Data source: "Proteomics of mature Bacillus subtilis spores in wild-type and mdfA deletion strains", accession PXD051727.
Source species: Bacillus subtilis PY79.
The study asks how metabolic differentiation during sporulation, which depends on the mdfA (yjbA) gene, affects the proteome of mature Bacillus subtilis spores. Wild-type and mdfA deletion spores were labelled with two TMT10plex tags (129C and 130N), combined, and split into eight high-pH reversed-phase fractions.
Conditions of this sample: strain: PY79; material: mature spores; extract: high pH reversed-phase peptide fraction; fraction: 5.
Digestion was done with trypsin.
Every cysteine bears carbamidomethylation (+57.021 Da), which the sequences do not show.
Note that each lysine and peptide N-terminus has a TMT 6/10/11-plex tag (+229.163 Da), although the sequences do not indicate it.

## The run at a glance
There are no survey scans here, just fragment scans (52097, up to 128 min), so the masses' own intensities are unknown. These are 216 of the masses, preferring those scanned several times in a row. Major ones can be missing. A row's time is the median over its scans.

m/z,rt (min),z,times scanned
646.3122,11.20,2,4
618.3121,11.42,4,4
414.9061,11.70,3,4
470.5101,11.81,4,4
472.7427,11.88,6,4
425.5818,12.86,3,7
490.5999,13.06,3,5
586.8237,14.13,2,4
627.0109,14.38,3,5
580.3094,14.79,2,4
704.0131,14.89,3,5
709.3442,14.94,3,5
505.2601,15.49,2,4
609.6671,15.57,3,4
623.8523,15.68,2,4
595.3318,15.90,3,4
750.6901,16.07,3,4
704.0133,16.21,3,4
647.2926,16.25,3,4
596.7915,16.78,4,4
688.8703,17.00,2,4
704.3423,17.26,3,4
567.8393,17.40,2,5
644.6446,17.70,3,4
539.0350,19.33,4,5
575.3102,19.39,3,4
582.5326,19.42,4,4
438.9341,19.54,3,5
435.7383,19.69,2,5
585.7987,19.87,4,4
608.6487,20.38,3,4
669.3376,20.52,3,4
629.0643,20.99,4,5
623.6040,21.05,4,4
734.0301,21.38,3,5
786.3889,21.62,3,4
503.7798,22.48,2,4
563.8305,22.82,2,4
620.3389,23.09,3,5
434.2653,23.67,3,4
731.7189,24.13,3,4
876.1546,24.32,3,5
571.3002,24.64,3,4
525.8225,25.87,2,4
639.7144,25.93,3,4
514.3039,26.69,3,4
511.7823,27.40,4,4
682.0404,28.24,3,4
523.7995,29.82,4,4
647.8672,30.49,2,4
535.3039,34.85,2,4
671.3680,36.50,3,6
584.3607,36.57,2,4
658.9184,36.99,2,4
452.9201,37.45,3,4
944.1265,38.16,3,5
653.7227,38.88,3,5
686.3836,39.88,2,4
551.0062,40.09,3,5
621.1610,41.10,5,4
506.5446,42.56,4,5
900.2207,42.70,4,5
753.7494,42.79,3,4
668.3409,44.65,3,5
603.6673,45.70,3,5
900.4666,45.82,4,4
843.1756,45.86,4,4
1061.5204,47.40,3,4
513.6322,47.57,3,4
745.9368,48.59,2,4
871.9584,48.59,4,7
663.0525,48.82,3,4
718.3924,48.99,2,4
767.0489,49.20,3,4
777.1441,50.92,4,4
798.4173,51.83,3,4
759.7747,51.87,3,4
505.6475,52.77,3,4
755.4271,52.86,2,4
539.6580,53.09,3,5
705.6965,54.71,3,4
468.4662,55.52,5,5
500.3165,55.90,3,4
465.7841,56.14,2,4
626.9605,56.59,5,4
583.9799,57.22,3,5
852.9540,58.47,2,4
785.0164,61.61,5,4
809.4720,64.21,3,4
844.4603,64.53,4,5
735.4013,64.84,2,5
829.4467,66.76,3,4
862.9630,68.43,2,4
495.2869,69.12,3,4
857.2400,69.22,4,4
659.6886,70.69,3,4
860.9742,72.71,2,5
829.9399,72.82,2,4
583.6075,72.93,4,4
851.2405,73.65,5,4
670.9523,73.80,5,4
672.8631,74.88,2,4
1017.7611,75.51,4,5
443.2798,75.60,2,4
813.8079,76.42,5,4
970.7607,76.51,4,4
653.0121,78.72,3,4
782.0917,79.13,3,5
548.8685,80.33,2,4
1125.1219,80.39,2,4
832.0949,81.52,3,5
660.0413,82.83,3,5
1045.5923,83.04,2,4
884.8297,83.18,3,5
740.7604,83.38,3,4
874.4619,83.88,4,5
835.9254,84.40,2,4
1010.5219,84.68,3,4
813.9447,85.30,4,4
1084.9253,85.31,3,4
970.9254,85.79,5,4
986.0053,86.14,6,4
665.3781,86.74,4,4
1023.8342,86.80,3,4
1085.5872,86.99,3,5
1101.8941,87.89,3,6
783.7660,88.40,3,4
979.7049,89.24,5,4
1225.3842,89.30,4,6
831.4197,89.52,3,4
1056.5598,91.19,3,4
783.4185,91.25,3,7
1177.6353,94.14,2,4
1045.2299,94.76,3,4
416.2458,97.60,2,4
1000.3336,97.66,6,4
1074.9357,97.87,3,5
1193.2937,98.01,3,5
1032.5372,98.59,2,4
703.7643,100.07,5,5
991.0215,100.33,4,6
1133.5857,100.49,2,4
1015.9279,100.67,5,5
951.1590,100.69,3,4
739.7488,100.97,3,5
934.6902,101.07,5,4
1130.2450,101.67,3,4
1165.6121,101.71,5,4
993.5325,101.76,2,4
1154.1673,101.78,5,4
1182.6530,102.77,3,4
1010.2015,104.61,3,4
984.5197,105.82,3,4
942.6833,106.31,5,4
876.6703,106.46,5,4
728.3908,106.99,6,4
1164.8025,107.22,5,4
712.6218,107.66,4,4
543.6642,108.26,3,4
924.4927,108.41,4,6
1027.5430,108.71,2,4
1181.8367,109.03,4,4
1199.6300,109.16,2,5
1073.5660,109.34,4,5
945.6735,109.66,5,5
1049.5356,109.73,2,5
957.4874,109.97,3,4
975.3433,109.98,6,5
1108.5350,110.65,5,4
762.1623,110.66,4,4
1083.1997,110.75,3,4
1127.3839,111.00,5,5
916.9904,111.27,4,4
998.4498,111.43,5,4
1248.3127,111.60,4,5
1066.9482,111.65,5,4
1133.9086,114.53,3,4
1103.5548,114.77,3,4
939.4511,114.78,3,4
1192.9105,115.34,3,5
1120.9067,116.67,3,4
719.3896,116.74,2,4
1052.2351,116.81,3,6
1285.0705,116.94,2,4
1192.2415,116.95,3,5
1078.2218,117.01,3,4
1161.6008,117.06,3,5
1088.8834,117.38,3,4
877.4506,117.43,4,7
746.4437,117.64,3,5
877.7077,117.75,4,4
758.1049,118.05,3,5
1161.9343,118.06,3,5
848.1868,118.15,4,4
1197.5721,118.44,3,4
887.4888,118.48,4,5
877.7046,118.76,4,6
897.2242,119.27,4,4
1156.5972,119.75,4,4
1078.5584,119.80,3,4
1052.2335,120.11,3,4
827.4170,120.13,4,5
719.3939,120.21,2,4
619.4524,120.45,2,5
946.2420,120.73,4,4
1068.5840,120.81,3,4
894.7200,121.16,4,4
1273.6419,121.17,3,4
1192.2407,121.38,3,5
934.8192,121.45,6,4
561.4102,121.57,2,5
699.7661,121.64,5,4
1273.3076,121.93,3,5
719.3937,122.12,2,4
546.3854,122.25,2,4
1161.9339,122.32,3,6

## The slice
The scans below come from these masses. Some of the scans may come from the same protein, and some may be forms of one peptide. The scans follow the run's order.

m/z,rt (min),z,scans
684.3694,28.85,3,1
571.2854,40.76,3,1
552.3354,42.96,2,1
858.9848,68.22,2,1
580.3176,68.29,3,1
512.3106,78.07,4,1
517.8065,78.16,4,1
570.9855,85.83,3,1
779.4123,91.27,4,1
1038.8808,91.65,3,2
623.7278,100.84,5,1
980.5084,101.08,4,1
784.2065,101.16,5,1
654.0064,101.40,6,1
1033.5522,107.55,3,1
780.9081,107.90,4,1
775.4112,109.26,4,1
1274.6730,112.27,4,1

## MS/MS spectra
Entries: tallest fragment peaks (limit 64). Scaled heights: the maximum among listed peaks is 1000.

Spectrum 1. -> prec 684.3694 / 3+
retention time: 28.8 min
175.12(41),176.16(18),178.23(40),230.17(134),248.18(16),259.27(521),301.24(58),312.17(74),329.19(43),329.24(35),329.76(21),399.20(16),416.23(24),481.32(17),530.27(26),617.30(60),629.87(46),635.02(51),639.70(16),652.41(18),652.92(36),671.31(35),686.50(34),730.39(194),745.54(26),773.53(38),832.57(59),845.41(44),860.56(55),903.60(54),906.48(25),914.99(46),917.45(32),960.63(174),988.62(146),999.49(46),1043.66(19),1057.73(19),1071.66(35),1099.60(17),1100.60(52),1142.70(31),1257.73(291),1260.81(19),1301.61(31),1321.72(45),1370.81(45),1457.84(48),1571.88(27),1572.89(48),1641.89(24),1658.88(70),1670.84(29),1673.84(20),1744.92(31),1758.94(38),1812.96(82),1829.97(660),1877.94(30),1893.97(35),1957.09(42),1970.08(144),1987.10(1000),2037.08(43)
Putative peptide: VKSSQM(+15.99)ADLSNSPGR (confident, 99%)
What each peak is:
y7: 730.39
a5: 960.63
b5: 988.62
intact tag: 230.17
y3-NH3: 312.17
y14-CH4SO: 1658.88
y6: 617.30
a4: 832.57
a1: 301.24
b4: 860.56
b10-CH4SO: 1457.84
b11-CH4SO M+1: 1572.89
y10-CH4SO: 999.49
b9-CH4SO: 1370.81
b8: 1321.72
y8: 845.41
y3: 329.19
y1: 175.12
b3: 773.53
b1: 329.24
b6-CH4SO: 1071.66
b2: 686.50
b7-CH4SO: 1142.70
y13-CH4SO: 1301.61
b11-CH4SO: 1571.88
y5: 530.27
a3: 745.54
y4: 416.23
y4-NH3: 399.20

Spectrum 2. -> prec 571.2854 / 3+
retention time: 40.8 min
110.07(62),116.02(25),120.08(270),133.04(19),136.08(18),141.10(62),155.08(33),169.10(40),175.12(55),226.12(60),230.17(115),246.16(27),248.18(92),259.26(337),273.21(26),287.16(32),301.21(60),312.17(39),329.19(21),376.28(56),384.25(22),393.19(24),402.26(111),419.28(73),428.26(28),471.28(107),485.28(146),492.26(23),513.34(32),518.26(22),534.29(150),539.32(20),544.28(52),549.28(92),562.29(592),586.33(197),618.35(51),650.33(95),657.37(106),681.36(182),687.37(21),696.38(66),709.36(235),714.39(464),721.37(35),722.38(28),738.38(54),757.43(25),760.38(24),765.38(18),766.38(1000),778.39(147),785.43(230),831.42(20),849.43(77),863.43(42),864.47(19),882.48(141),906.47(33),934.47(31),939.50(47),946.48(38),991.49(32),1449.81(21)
Putative peptide: ATCFGPAGATGVM(+15.99)AR (confident, 99%)
What each peak is:
b5: 766.38
b3: 562.29
y8-CH4SO: 714.39
imm. F: 120.08
b4: 709.36
y9-CH4SO: 785.43
y6-CH4SO: 586.33
a4: 681.36
a3: 534.29
y8: 778.39
y5-CH4SO: 485.28
y10-CH4SO: 882.48
intact tag: 230.17
b2: 402.26
y7-CH4SO: 657.37
y6: 650.33
y5: 549.28
y9: 849.43
PA-CO internal: 141.10
GPA internal: 226.12
b1: 301.21
y1: 175.12
a5: 738.38
b3-H2O: 544.28
y11-CH4SO: 939.50
b6: 863.43
PA internal: 169.10
y10: 946.48
y7: 721.37
GP internal: 155.08
a7: 906.47
b8: 991.49
b7: 934.47
y4-CH4SO: 428.26
y2: 246.16
a1: 273.21
y8-H2O: 760.38
y3: 393.19
y4: 492.26
b2-H2O: 384.25
y3-CH4SO: 329.19
y9-H2O: 831.42
imm. C(cam): 133.04

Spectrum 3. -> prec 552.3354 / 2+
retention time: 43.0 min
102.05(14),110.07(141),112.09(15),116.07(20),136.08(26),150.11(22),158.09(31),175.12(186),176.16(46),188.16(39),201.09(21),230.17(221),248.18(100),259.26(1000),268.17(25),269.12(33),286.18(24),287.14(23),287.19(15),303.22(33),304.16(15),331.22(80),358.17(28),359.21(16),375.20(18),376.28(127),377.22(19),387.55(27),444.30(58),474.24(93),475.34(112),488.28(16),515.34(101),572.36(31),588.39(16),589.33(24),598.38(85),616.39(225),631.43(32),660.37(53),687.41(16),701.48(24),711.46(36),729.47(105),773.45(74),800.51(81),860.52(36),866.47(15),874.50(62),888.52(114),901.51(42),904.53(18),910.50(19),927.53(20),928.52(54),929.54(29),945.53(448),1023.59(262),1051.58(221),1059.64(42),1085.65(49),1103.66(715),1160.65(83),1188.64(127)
Putative peptide: TLATLAER (confident, 99%)
What each peak is:
parent: 1103.66
b4: 616.39
intact tag: 230.17
y1: 175.12
b5: 729.47
b3: 515.34
b4-H2O: 598.38
b6: 800.51
b1: 331.22
y7: 773.45
b2: 444.30
y6: 660.37
b5-H2O: 711.46
a1: 303.22
y1-NH3: 158.09
y3-NH3: 358.17
LAT-H2O internal: 268.17
a5: 701.48
y5: 589.33
LAT internal: 286.18
y2-NH3: 287.14
y3: 375.20
a4: 588.39
y4: 488.28
imm. R-NH3: 112.09
y2: 304.16
imm. E: 102.05

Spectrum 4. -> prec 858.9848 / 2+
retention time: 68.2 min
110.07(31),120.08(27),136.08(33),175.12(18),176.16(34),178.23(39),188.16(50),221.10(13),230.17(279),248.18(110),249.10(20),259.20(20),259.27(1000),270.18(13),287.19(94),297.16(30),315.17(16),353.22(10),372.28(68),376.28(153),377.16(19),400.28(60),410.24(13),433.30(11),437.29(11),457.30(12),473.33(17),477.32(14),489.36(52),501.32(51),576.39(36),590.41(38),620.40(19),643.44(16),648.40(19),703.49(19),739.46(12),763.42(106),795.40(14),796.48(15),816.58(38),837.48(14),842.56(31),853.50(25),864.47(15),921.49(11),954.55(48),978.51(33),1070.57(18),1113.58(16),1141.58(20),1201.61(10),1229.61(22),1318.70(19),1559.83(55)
Putative peptide: GITFDTGGYSIK (confident, 99%)
What each peak is:
intact tag: 230.17
y1: 376.28
b5: 763.42
b1: 287.19
a2: 372.28
b2: 400.28
y2: 489.36
b3: 501.32
y7: 954.55
y3: 576.39
b8: 978.51
imm. Y: 136.08
imm. F: 120.08
y6: 853.50
a1: 259.20
b9: 1141.58
a4: 620.40
b4: 648.40
a3: 473.33
a9: 1113.58
y5: 796.48
b6: 864.47
y4: 739.46
b7: 921.49

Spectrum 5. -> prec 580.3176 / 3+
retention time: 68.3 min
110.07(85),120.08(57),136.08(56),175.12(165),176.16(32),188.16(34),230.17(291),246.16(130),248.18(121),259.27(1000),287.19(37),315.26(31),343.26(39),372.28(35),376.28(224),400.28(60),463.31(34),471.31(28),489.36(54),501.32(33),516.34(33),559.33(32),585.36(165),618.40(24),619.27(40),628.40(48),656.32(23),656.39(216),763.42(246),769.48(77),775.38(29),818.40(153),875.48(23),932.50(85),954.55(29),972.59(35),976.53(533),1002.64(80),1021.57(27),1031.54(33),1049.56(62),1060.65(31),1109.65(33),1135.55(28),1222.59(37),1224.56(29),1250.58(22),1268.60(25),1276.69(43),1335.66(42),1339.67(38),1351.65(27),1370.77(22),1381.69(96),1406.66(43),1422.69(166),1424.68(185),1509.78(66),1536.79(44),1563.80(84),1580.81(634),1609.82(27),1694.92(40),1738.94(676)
Putative peptide: no confident match

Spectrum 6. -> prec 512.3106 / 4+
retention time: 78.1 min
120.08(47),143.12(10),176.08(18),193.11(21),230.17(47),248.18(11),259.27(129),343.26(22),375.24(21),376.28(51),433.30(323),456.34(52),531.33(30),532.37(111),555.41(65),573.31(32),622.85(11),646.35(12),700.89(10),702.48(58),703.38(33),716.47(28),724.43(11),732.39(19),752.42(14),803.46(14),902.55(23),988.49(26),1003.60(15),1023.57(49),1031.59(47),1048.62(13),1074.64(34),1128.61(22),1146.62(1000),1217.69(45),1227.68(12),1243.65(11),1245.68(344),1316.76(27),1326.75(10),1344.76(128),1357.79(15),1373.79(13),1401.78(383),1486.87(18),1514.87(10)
Putative peptide: KEWEDVVGLVGK (confident, 99%)
What each peak is:
b5: 1146.62
b8: 1401.78
b6: 1245.68
y2: 433.30
b7: 1344.76
y3: 532.37
y5: 702.48
y1: 376.28
b4: 1031.59
intact tag: 230.17
a6: 1217.69
b2: 716.47
a7: 1316.76
b3: 902.55
b5-H2O: 1128.61
a9: 1486.87
a4: 1003.60
a8: 1373.79
b6-H2O: 1227.68
b9: 1514.87
b7-H2O: 1326.75

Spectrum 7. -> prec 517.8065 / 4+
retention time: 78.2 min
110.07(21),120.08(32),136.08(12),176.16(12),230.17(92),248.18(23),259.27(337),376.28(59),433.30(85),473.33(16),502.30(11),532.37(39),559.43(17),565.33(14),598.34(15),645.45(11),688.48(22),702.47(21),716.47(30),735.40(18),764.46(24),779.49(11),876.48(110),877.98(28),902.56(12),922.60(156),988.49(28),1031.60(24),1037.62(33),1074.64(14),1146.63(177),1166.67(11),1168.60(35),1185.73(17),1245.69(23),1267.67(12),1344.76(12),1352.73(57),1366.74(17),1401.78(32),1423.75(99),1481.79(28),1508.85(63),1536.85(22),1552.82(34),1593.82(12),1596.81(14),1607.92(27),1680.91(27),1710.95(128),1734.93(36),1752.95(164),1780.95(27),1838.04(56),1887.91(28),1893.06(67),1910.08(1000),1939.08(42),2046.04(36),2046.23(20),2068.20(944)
Putative peptide: KEWEDVVGLVGK plus a sodium ion in place of a proton (+21.982 Da), site not determined (possible, 40%)
What each peak is:
parent: 2068.20
intact tag: 230.17
y2: 433.30
a9: 1508.85
y1: 376.28
y3: 532.37
b5: 1168.60
y8: 1037.62
b2: 716.47
y11: 1481.79
b4: 1031.60
b9: 1536.85
a2: 688.48
y5: 702.47
b7: 1366.74
a1: 559.43
b6: 1267.67
b3: 902.56
y4: 645.45

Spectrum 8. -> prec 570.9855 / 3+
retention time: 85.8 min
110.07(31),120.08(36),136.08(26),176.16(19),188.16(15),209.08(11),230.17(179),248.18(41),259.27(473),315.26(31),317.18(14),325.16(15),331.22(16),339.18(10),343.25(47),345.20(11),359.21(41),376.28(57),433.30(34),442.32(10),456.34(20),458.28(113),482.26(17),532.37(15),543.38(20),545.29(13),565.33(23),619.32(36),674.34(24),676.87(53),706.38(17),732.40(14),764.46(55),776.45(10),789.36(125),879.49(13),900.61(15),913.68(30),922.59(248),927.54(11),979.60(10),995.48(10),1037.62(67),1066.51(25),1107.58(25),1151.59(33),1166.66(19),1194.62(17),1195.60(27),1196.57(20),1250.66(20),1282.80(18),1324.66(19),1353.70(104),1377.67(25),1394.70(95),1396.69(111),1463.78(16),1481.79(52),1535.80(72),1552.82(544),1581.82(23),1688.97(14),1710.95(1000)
Putative peptide: EWEDVVGLVGK and a sodium ion in place of a proton (+21.982 Da), position not fixed by the fragments (possible, 40%)
What each peak is:
parent: 1710.95
intact tag: 230.17
y8: 1037.62
y1: 376.28
y10++: 676.87
b1: 359.21
y2: 433.30
b7: 1066.51
b3: 674.34
y9: 1166.66
a1: 331.22
y3: 532.37
y7: 900.61
b2: 545.29

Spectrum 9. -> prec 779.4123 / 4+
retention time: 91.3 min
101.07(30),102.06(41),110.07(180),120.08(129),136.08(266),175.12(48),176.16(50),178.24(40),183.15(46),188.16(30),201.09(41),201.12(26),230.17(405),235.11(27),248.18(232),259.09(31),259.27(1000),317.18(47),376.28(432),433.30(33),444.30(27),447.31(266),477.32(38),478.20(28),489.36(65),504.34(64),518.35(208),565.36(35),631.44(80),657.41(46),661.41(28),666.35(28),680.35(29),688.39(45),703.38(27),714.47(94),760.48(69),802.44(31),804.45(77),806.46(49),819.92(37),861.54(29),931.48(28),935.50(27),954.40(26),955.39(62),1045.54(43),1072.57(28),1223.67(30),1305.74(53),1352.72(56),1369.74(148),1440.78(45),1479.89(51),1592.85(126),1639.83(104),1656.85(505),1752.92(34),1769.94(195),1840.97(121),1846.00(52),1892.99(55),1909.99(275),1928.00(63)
Putative peptide: TLVNM(+15.99)PGNM(+15.99)LTATDLASYAEELAAK (probable, 90%)
What each peak is:
b14-CH4SO: 1656.85
y1: 376.28
intact tag: 230.17
imm. Y: 136.08
y2: 447.31
y3: 518.35
b15-CH4SO: 1769.94
b11-CH4SO: 1369.74
y13-H2O: 1592.85
b16-CH4SO: 1840.97
y4: 631.44
b5: 804.45
y5: 760.48
b17-CH4SO: 1928.00
b4: 657.41
b12-CH4SO: 1440.78
imm. E: 102.06
b8: 1072.57
b2: 444.30

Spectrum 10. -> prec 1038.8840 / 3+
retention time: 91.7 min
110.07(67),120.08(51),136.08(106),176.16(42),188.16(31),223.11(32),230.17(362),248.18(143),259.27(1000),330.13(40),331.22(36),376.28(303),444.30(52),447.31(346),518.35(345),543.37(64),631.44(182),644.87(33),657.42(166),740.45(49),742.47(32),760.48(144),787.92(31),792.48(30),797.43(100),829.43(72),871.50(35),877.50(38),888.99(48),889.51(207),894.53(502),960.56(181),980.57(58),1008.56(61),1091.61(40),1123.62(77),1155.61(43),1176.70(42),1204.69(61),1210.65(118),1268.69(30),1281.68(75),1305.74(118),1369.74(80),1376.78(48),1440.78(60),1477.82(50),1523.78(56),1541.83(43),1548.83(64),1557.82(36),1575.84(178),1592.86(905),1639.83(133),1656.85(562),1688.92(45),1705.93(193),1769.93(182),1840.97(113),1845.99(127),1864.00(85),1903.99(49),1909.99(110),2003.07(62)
The same neutral mass as scan 9, in a different charge state and at about the same time. Recurring here: scan 9's b2, b4, y1, y2, y3, y4 and y5.
Putative peptide: TLVNM(+15.99)PGNM(+15.99)LTATDLASYAEELAAK (probable, 90%)
What each peak is:
b14-CH4SO: 1656.85
b7-CH4SO: 894.53
intact tag: 230.17
y2: 447.31
y3: 518.35
y1: 376.28
y6: 889.51
y4: 631.44
b15-CH4SO: 1769.93
y7: 960.56
b4: 657.42
y5: 760.48
y9: 1210.65
b16-CH4SO: 1840.97
imm. Y: 136.08
b11-CH4SO: 1369.74
y8: 1123.62
y10: 1281.68
b3: 543.37
b8-CH4SO: 1008.56
b12-CH4SO: 1440.78
b2: 444.30
b5-CH4SO: 740.45
y11-H2O: 1376.78
b13-CH4SO: 1541.83
AEE internal: 330.13
b1: 331.22
y5-H2O: 742.47
b10-CH4SO: 1268.69

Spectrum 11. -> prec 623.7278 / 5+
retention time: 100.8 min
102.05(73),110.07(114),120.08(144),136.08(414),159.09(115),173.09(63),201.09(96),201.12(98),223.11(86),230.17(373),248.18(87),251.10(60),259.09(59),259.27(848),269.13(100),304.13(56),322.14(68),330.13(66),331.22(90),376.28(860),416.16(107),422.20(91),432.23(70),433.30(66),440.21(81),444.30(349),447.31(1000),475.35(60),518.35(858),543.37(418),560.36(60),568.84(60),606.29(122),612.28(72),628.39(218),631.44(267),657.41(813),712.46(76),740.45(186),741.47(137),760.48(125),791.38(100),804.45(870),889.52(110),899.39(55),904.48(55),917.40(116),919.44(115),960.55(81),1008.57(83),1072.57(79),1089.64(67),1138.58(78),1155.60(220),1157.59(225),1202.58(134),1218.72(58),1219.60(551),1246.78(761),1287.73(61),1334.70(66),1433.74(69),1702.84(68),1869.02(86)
Same neutral mass as scan 9, in a different charge state, but 10 min later. Shared peaks include scan 9's b4, b5, b8, y1, y2, y3, y4 and y5.
Putative peptide: TLVNM(+15.99)PGNM(+15.99)LTATDLASYAEELAAK (confident, 99%)
What each peak is:
y2: 447.31
b5: 804.45
y1: 376.28
y3: 518.35
b4: 657.41
b9: 1219.60
b3: 543.37
imm. Y: 136.08
intact tag: 230.17
b2: 444.30
y4: 631.44
b9-CH4SO: 1155.60
b5-CH4SO: 740.45
b9-NH3: 1202.58
y5: 760.48
y6: 889.52
NM(+15.99)PG internal: 416.16
PGN internal: 269.13
AE internal: 201.09
b1: 331.22
SY-CO internal: 223.11
b8-CH4SO: 1008.57
y7: 960.55
b8: 1072.57
imm. E: 102.05
b11: 1433.74
ASY internal: 322.14
b14-H2O: 1702.84
AEE internal: 330.13
TA internal: 173.09
SY internal: 251.10
EE internal: 259.09
ASY-H2O internal: 304.13

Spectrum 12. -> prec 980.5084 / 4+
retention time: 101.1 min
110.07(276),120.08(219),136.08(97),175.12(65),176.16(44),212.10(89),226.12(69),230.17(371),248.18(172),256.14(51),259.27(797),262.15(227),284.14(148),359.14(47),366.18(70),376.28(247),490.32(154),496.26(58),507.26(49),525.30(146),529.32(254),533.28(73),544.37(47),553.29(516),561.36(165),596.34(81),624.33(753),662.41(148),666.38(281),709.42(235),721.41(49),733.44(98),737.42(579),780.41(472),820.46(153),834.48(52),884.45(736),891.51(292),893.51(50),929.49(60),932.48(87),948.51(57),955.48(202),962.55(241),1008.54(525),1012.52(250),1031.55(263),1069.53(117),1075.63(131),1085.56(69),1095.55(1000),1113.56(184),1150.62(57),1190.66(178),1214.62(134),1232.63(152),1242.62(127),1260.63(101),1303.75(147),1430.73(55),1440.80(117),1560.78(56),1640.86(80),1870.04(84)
Putative peptide: EGHAIM(+15.99)AGTFLGEFAESTPWVHLDIAGTATANK via the M+2 peak (confident, 99%)
What each peak is:
b9-H2O: 1095.55
b4: 624.33
b6: 884.45
b5: 737.42
b3: 553.29
intact tag: 230.17
y7: 891.51
imm. H: 110.07
y9-H2O++: 529.32
b8: 1012.52
y1: 376.28
y8: 962.55
a5: 709.42
imm. F: 120.08
b7: 955.48
b9: 1113.56
y10: 1190.66
y3: 561.36
y2: 490.32
b6-CH4SO: 820.46
a10: 1232.63
PW internal: 284.14
y4: 662.41
y11: 1303.75
a3: 525.30
y9: 1075.63
b10-H2O: 1242.62
y12: 1440.80
b10: 1260.63
y5: 733.44
a4: 596.34
HLD internal: 366.18
a9: 1085.56
b8-CH4SO: 948.51
b12: 1430.73
y6: 834.48
PW-CO internal: 256.14

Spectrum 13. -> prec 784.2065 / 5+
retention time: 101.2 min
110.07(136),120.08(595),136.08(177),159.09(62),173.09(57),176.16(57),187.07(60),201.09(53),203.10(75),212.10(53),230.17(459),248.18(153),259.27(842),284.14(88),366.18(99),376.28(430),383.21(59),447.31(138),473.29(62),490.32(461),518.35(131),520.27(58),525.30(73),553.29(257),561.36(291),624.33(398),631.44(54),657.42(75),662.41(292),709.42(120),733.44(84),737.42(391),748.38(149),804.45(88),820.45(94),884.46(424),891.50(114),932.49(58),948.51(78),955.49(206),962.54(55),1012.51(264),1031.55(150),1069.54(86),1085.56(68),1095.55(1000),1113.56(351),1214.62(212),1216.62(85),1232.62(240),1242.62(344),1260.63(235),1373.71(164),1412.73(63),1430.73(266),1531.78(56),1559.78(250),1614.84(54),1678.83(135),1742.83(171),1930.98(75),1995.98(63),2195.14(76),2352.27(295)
Putative peptide: EGHAIM(+15.99)AGTFLGEFAESTPWVHLDIAGTATANK (confident, 99%)
What each peak is:
b9-H2O: 1095.55
imm. F: 120.08
y2: 490.32
intact tag: 230.17
y1: 376.28
b6: 884.46
b4: 624.33
b5: 737.42
b9: 1113.56
b10-H2O: 1242.62
y4: 662.41
y3: 561.36
b12: 1430.73
b8: 1012.51
b3: 553.29
b13: 1559.78
b10: 1260.63
b7: 955.49
b11: 1373.71
PWVHLD internal: 748.38
imm. H: 110.07
b30++: 1678.83
a5: 709.42
HLD internal: 366.18
b6-CH4SO: 820.45
PW internal: 284.14
y5: 733.44
a3: 525.30
a9: 1085.56
b12-H2O: 1412.73
y2-NH3: 473.29
imm. W: 159.09
GE internal: 187.07
PWV internal: 383.21
PWVH internal: 520.27
TA internal: 173.09
a13: 1531.78
y8: 962.54
AE internal: 201.09

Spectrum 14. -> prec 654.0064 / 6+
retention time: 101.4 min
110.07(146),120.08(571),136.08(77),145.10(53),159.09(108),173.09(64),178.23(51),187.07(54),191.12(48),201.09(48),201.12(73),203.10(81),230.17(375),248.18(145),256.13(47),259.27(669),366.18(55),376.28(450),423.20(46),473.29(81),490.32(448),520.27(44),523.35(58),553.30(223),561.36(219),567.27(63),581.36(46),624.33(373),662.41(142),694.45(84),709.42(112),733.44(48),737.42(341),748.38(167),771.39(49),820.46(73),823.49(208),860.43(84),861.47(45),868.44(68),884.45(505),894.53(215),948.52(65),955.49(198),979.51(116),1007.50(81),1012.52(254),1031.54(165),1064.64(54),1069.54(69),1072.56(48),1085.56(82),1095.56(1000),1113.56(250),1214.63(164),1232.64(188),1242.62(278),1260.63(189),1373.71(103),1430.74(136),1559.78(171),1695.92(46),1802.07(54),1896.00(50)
Putative peptide: EGHAIM(+15.99)AGTFLGEFAESTPWVHLDIAGTATANK via the M+2 peak (confident, 99%)
What each peak is:
b9-H2O: 1095.56
imm. F: 120.08
b6: 884.45
y1: 376.28
y2: 490.32
intact tag: 230.17
b4: 624.33
b5: 737.42
b10-H2O: 1242.62
b8: 1012.52
b9: 1113.56
b3: 553.30
y3: 561.36
b7: 955.49
b10: 1260.63
a10: 1232.64
b13: 1559.78
PWVHLD internal: 748.38
imm. H: 110.07
y4: 662.41
b12: 1430.74
a5: 709.42
imm. W: 159.09
b11: 1373.71
a9: 1085.56
y2-NH3: 473.29
b6-CH4SO: 820.46
b8-CH4SO: 948.52
TA internal: 173.09
HLD internal: 366.18
GE internal: 187.07
TA-CO internal: 145.10
b13-H2O++: 771.39
AE internal: 201.09
y5: 733.44
PWVH internal: 520.27

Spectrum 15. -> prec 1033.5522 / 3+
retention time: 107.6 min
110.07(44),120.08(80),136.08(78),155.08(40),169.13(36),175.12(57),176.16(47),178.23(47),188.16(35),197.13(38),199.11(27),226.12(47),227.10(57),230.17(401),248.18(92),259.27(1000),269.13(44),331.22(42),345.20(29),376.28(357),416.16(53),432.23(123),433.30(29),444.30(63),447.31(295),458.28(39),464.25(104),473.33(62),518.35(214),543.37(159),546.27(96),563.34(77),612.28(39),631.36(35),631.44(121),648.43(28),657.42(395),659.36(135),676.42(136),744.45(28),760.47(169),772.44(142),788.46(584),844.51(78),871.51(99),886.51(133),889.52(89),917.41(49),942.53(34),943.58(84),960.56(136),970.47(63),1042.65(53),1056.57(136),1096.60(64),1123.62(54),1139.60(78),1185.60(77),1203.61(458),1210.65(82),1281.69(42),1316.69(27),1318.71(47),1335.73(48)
Compared with scan 11, the neutral mass is about 15.97 Da lighter. Recurring here: that scan's b3, b4, y1, y2, y3, y4, y6 and y7.
Putative peptide: TLVNMPGNM(+15.99)LTATDLASYAEELAAK (probable, 90%)
What each peak is:
b5: 788.46
b9: 1203.61
intact tag: 230.17
b4: 657.42
y1: 376.28
y2: 447.31
y3: 518.35
b3: 543.37
b8: 1056.57
y7: 960.56
y4: 631.44
y6-H2O: 871.51
y6: 889.52
y9: 1210.65
b9-CH4SO: 1139.60
imm. Y: 136.08
b9-H2O: 1185.60
b2: 444.30
y8: 1123.62
PGNM(+15.99) internal: 416.16
PGN internal: 269.13
y10: 1281.69
b1: 331.22
PG internal: 155.08
b7: 942.53
b10: 1316.69

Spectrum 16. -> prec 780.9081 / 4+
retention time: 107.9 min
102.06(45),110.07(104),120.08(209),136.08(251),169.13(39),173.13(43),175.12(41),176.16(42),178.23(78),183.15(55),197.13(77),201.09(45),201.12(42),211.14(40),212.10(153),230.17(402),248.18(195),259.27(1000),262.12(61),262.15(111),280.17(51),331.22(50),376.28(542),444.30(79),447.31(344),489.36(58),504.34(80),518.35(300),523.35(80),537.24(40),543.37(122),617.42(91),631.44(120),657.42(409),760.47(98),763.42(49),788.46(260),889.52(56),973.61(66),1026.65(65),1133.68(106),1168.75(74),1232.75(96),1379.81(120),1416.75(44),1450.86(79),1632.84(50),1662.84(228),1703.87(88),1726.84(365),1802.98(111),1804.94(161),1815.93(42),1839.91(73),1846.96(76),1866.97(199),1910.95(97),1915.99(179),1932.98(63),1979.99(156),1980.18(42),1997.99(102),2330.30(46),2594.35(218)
Compared with scan 10, the neutral mass is about 5.97 Da heavier. Recurring here: scan 10's b2, b3, b4, y1, y2, y3, y4 and y6.
Putative peptide: TLVNMPGNM(+15.99)LTATDLASYAEELAAK with a sodium ion in place of a proton (+21.982 Da); the site is not settled (likely, 75%) / TLVNMP(+15.99)GNMLTATDLASYAEELAAK with a sodium ion in place of a proton (+21.982 Da); the site is not settled (unlikely, 10%)
Too few site-determining ions to place the modification firmly.
What each peak is under the best match:
y1: 376.28
b4: 657.42
intact tag: 230.17
b14: 1726.84
y2: 447.31
y3: 518.35
b5: 788.46
imm. Y: 136.08
b14-CH4SO: 1662.84
b17-H2O: 1979.99
b3: 543.37
y4: 631.44
b17: 1997.99
b16: 1910.95
y14: 1703.87
b2: 444.30
b16-CH4SO: 1846.96
b15: 1839.91
y6: 889.52
b1: 331.22
y13: 1632.84
imm. E: 102.06
AE internal: 201.09

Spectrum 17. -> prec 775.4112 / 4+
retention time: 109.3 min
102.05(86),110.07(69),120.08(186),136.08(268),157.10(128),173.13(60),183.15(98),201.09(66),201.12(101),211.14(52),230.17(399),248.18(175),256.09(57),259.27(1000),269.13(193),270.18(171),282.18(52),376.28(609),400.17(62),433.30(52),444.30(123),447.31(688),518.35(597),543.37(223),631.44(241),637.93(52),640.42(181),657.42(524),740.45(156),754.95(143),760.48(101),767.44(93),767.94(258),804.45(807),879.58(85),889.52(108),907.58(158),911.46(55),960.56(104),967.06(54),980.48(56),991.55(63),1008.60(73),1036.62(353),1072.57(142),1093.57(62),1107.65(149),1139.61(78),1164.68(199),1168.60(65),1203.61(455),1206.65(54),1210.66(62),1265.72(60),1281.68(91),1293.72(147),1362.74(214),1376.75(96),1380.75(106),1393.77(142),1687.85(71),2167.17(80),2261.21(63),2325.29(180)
Same neutral mass as scan 15, at another charge, but 2 min later. A modification may sit on another residue here, which would move the fragments between the two sites. Recurring here: scan 15's y1, y2, y3, y4, y6, y7, y9 and y10.
Putative peptide: TLVNM(+15.99)PGNMLTATDLASYAEELAAK (confident, 99%)
What each peak is:
b5: 804.45
y2: 447.31
y1: 376.28
y3: 518.35
b4: 657.42
b9: 1203.61
intact tag: 230.17
imm. Y: 136.08
y4: 631.44
b3: 543.37
PGN internal: 269.13
b5-CH4SO: 740.45
b8: 1072.57
b2: 444.30
y6: 889.52
y7: 960.56
y5: 760.48
y10: 1281.68
imm. E: 102.05
b9-CH4SO: 1139.61
AE internal: 201.09
y9: 1210.66
PGNM internal: 400.17

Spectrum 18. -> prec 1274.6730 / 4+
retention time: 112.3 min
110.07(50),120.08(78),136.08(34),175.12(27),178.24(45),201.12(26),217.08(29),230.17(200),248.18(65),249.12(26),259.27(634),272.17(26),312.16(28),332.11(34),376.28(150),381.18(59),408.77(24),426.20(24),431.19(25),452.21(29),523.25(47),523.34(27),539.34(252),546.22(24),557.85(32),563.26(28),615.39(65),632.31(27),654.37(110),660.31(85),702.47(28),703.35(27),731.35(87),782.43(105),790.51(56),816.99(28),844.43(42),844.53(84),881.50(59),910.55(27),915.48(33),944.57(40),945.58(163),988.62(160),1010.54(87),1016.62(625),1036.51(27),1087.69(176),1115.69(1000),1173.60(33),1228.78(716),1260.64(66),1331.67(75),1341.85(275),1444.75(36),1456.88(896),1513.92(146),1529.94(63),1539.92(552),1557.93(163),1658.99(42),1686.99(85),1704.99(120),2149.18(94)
Putative peptide: KQETAVLLDTFISEDVPPADAAHALAESCLLASYEVQDYK (probable, 90%)
What each peak is:
b6: 1115.69
b9: 1456.88
b7: 1228.78
b5: 1016.62
b10-H2O: 1539.92
b8: 1341.85
y2: 539.34
intact tag: 230.17
a6: 1087.69
b10: 1557.93
b4: 945.58
a5: 988.62
y1: 376.28
b11: 1704.99
y3: 654.37
y4: 782.43
b15: 2149.18
y6: 1010.54
b11-H2O: 1686.99
b3: 844.53
imm. F: 120.08
y9: 1331.67
y8: 1260.64
a10: 1529.94
PPAD internal: 381.18
y5: 881.50
imm. H: 110.07
PPADAA internal: 523.25
y10: 1444.75
SED internal: 332.11
imm. Y: 136.08
y7: 1173.60
DT internal: 217.08
PPADA internal: 452.21
PADAAH internal: 563.26
DVP internal: 312.16
TF internal: 249.12
IS internal: 201.12
PADAA internal: 426.20

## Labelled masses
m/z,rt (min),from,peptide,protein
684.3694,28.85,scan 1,VKSSQM(+15.99)ADLSNSPGR,pepA
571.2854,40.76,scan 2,ATCFGPAGATGVM(+15.99)AR,pepA
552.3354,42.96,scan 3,TLATLAER,pepA
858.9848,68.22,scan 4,GITFDTGGYSIK,pepA
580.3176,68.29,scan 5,unassigned,-
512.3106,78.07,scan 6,KEWEDVVGLVGK,pepA
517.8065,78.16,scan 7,"KEWEDVVGLVGK plus a sodium ion in place of a proton (+21.982 Da), site not determined (only a guess)","pepA, if the peptide is right"
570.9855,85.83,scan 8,EWEDVVGLVGK with a sodium ion in place of a proton (+21.982 Da) (unlocalised) (only a guess),"pepA, if the peptide is right"
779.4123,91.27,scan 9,TLVNM(+15.99)PGNM(+15.99)LTATDLASYAEELAAK,pepA
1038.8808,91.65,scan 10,TLVNM(+15.99)PGNM(+15.99)LTATDLASYAEELAAK,pepA
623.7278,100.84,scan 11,TLVNM(+15.99)PGNM(+15.99)LTATDLASYAEELAAK,pepA
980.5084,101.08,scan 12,EGHAIM(+15.99)AGTFLGEFAESTPWVHLDIAGTATANK via the M+2 peak,pepA
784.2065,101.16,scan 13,EGHAIM(+15.99)AGTFLGEFAESTPWVHLDIAGTATANK,pepA
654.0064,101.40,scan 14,EGHAIM(+15.99)AGTFLGEFAESTPWVHLDIAGTATANK via the M+2 peak,pepA
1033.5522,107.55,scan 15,TLVNMPGNM(+15.99)LTATDLASYAEELAAK,pepA
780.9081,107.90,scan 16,TLVNMPGNM(+15.99)LTATDLASYAEELAAK with a sodium ion in place of a proton (+21.982 Da) (unlocalised) (site uncertain),pepA
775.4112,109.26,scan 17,TLVNM(+15.99)PGNMLTATDLASYAEELAAK,pepA
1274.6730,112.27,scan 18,KQETAVLLDTFISEDVPPADAAHALAESCLLASYEVQDYK,pepA

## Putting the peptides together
- Scans 1, 2, 3, 4, 6, 9, 10, 11, 12, 13, 14, 15, 16, 17 and 18: 8 peptides of Probable cytosol aminopeptidase (pepA, O32106). These scans cover residues 101-140, 183-207, 250-273 and 421-491 of its 500 residues. Scans 7 and 8 may belong here too.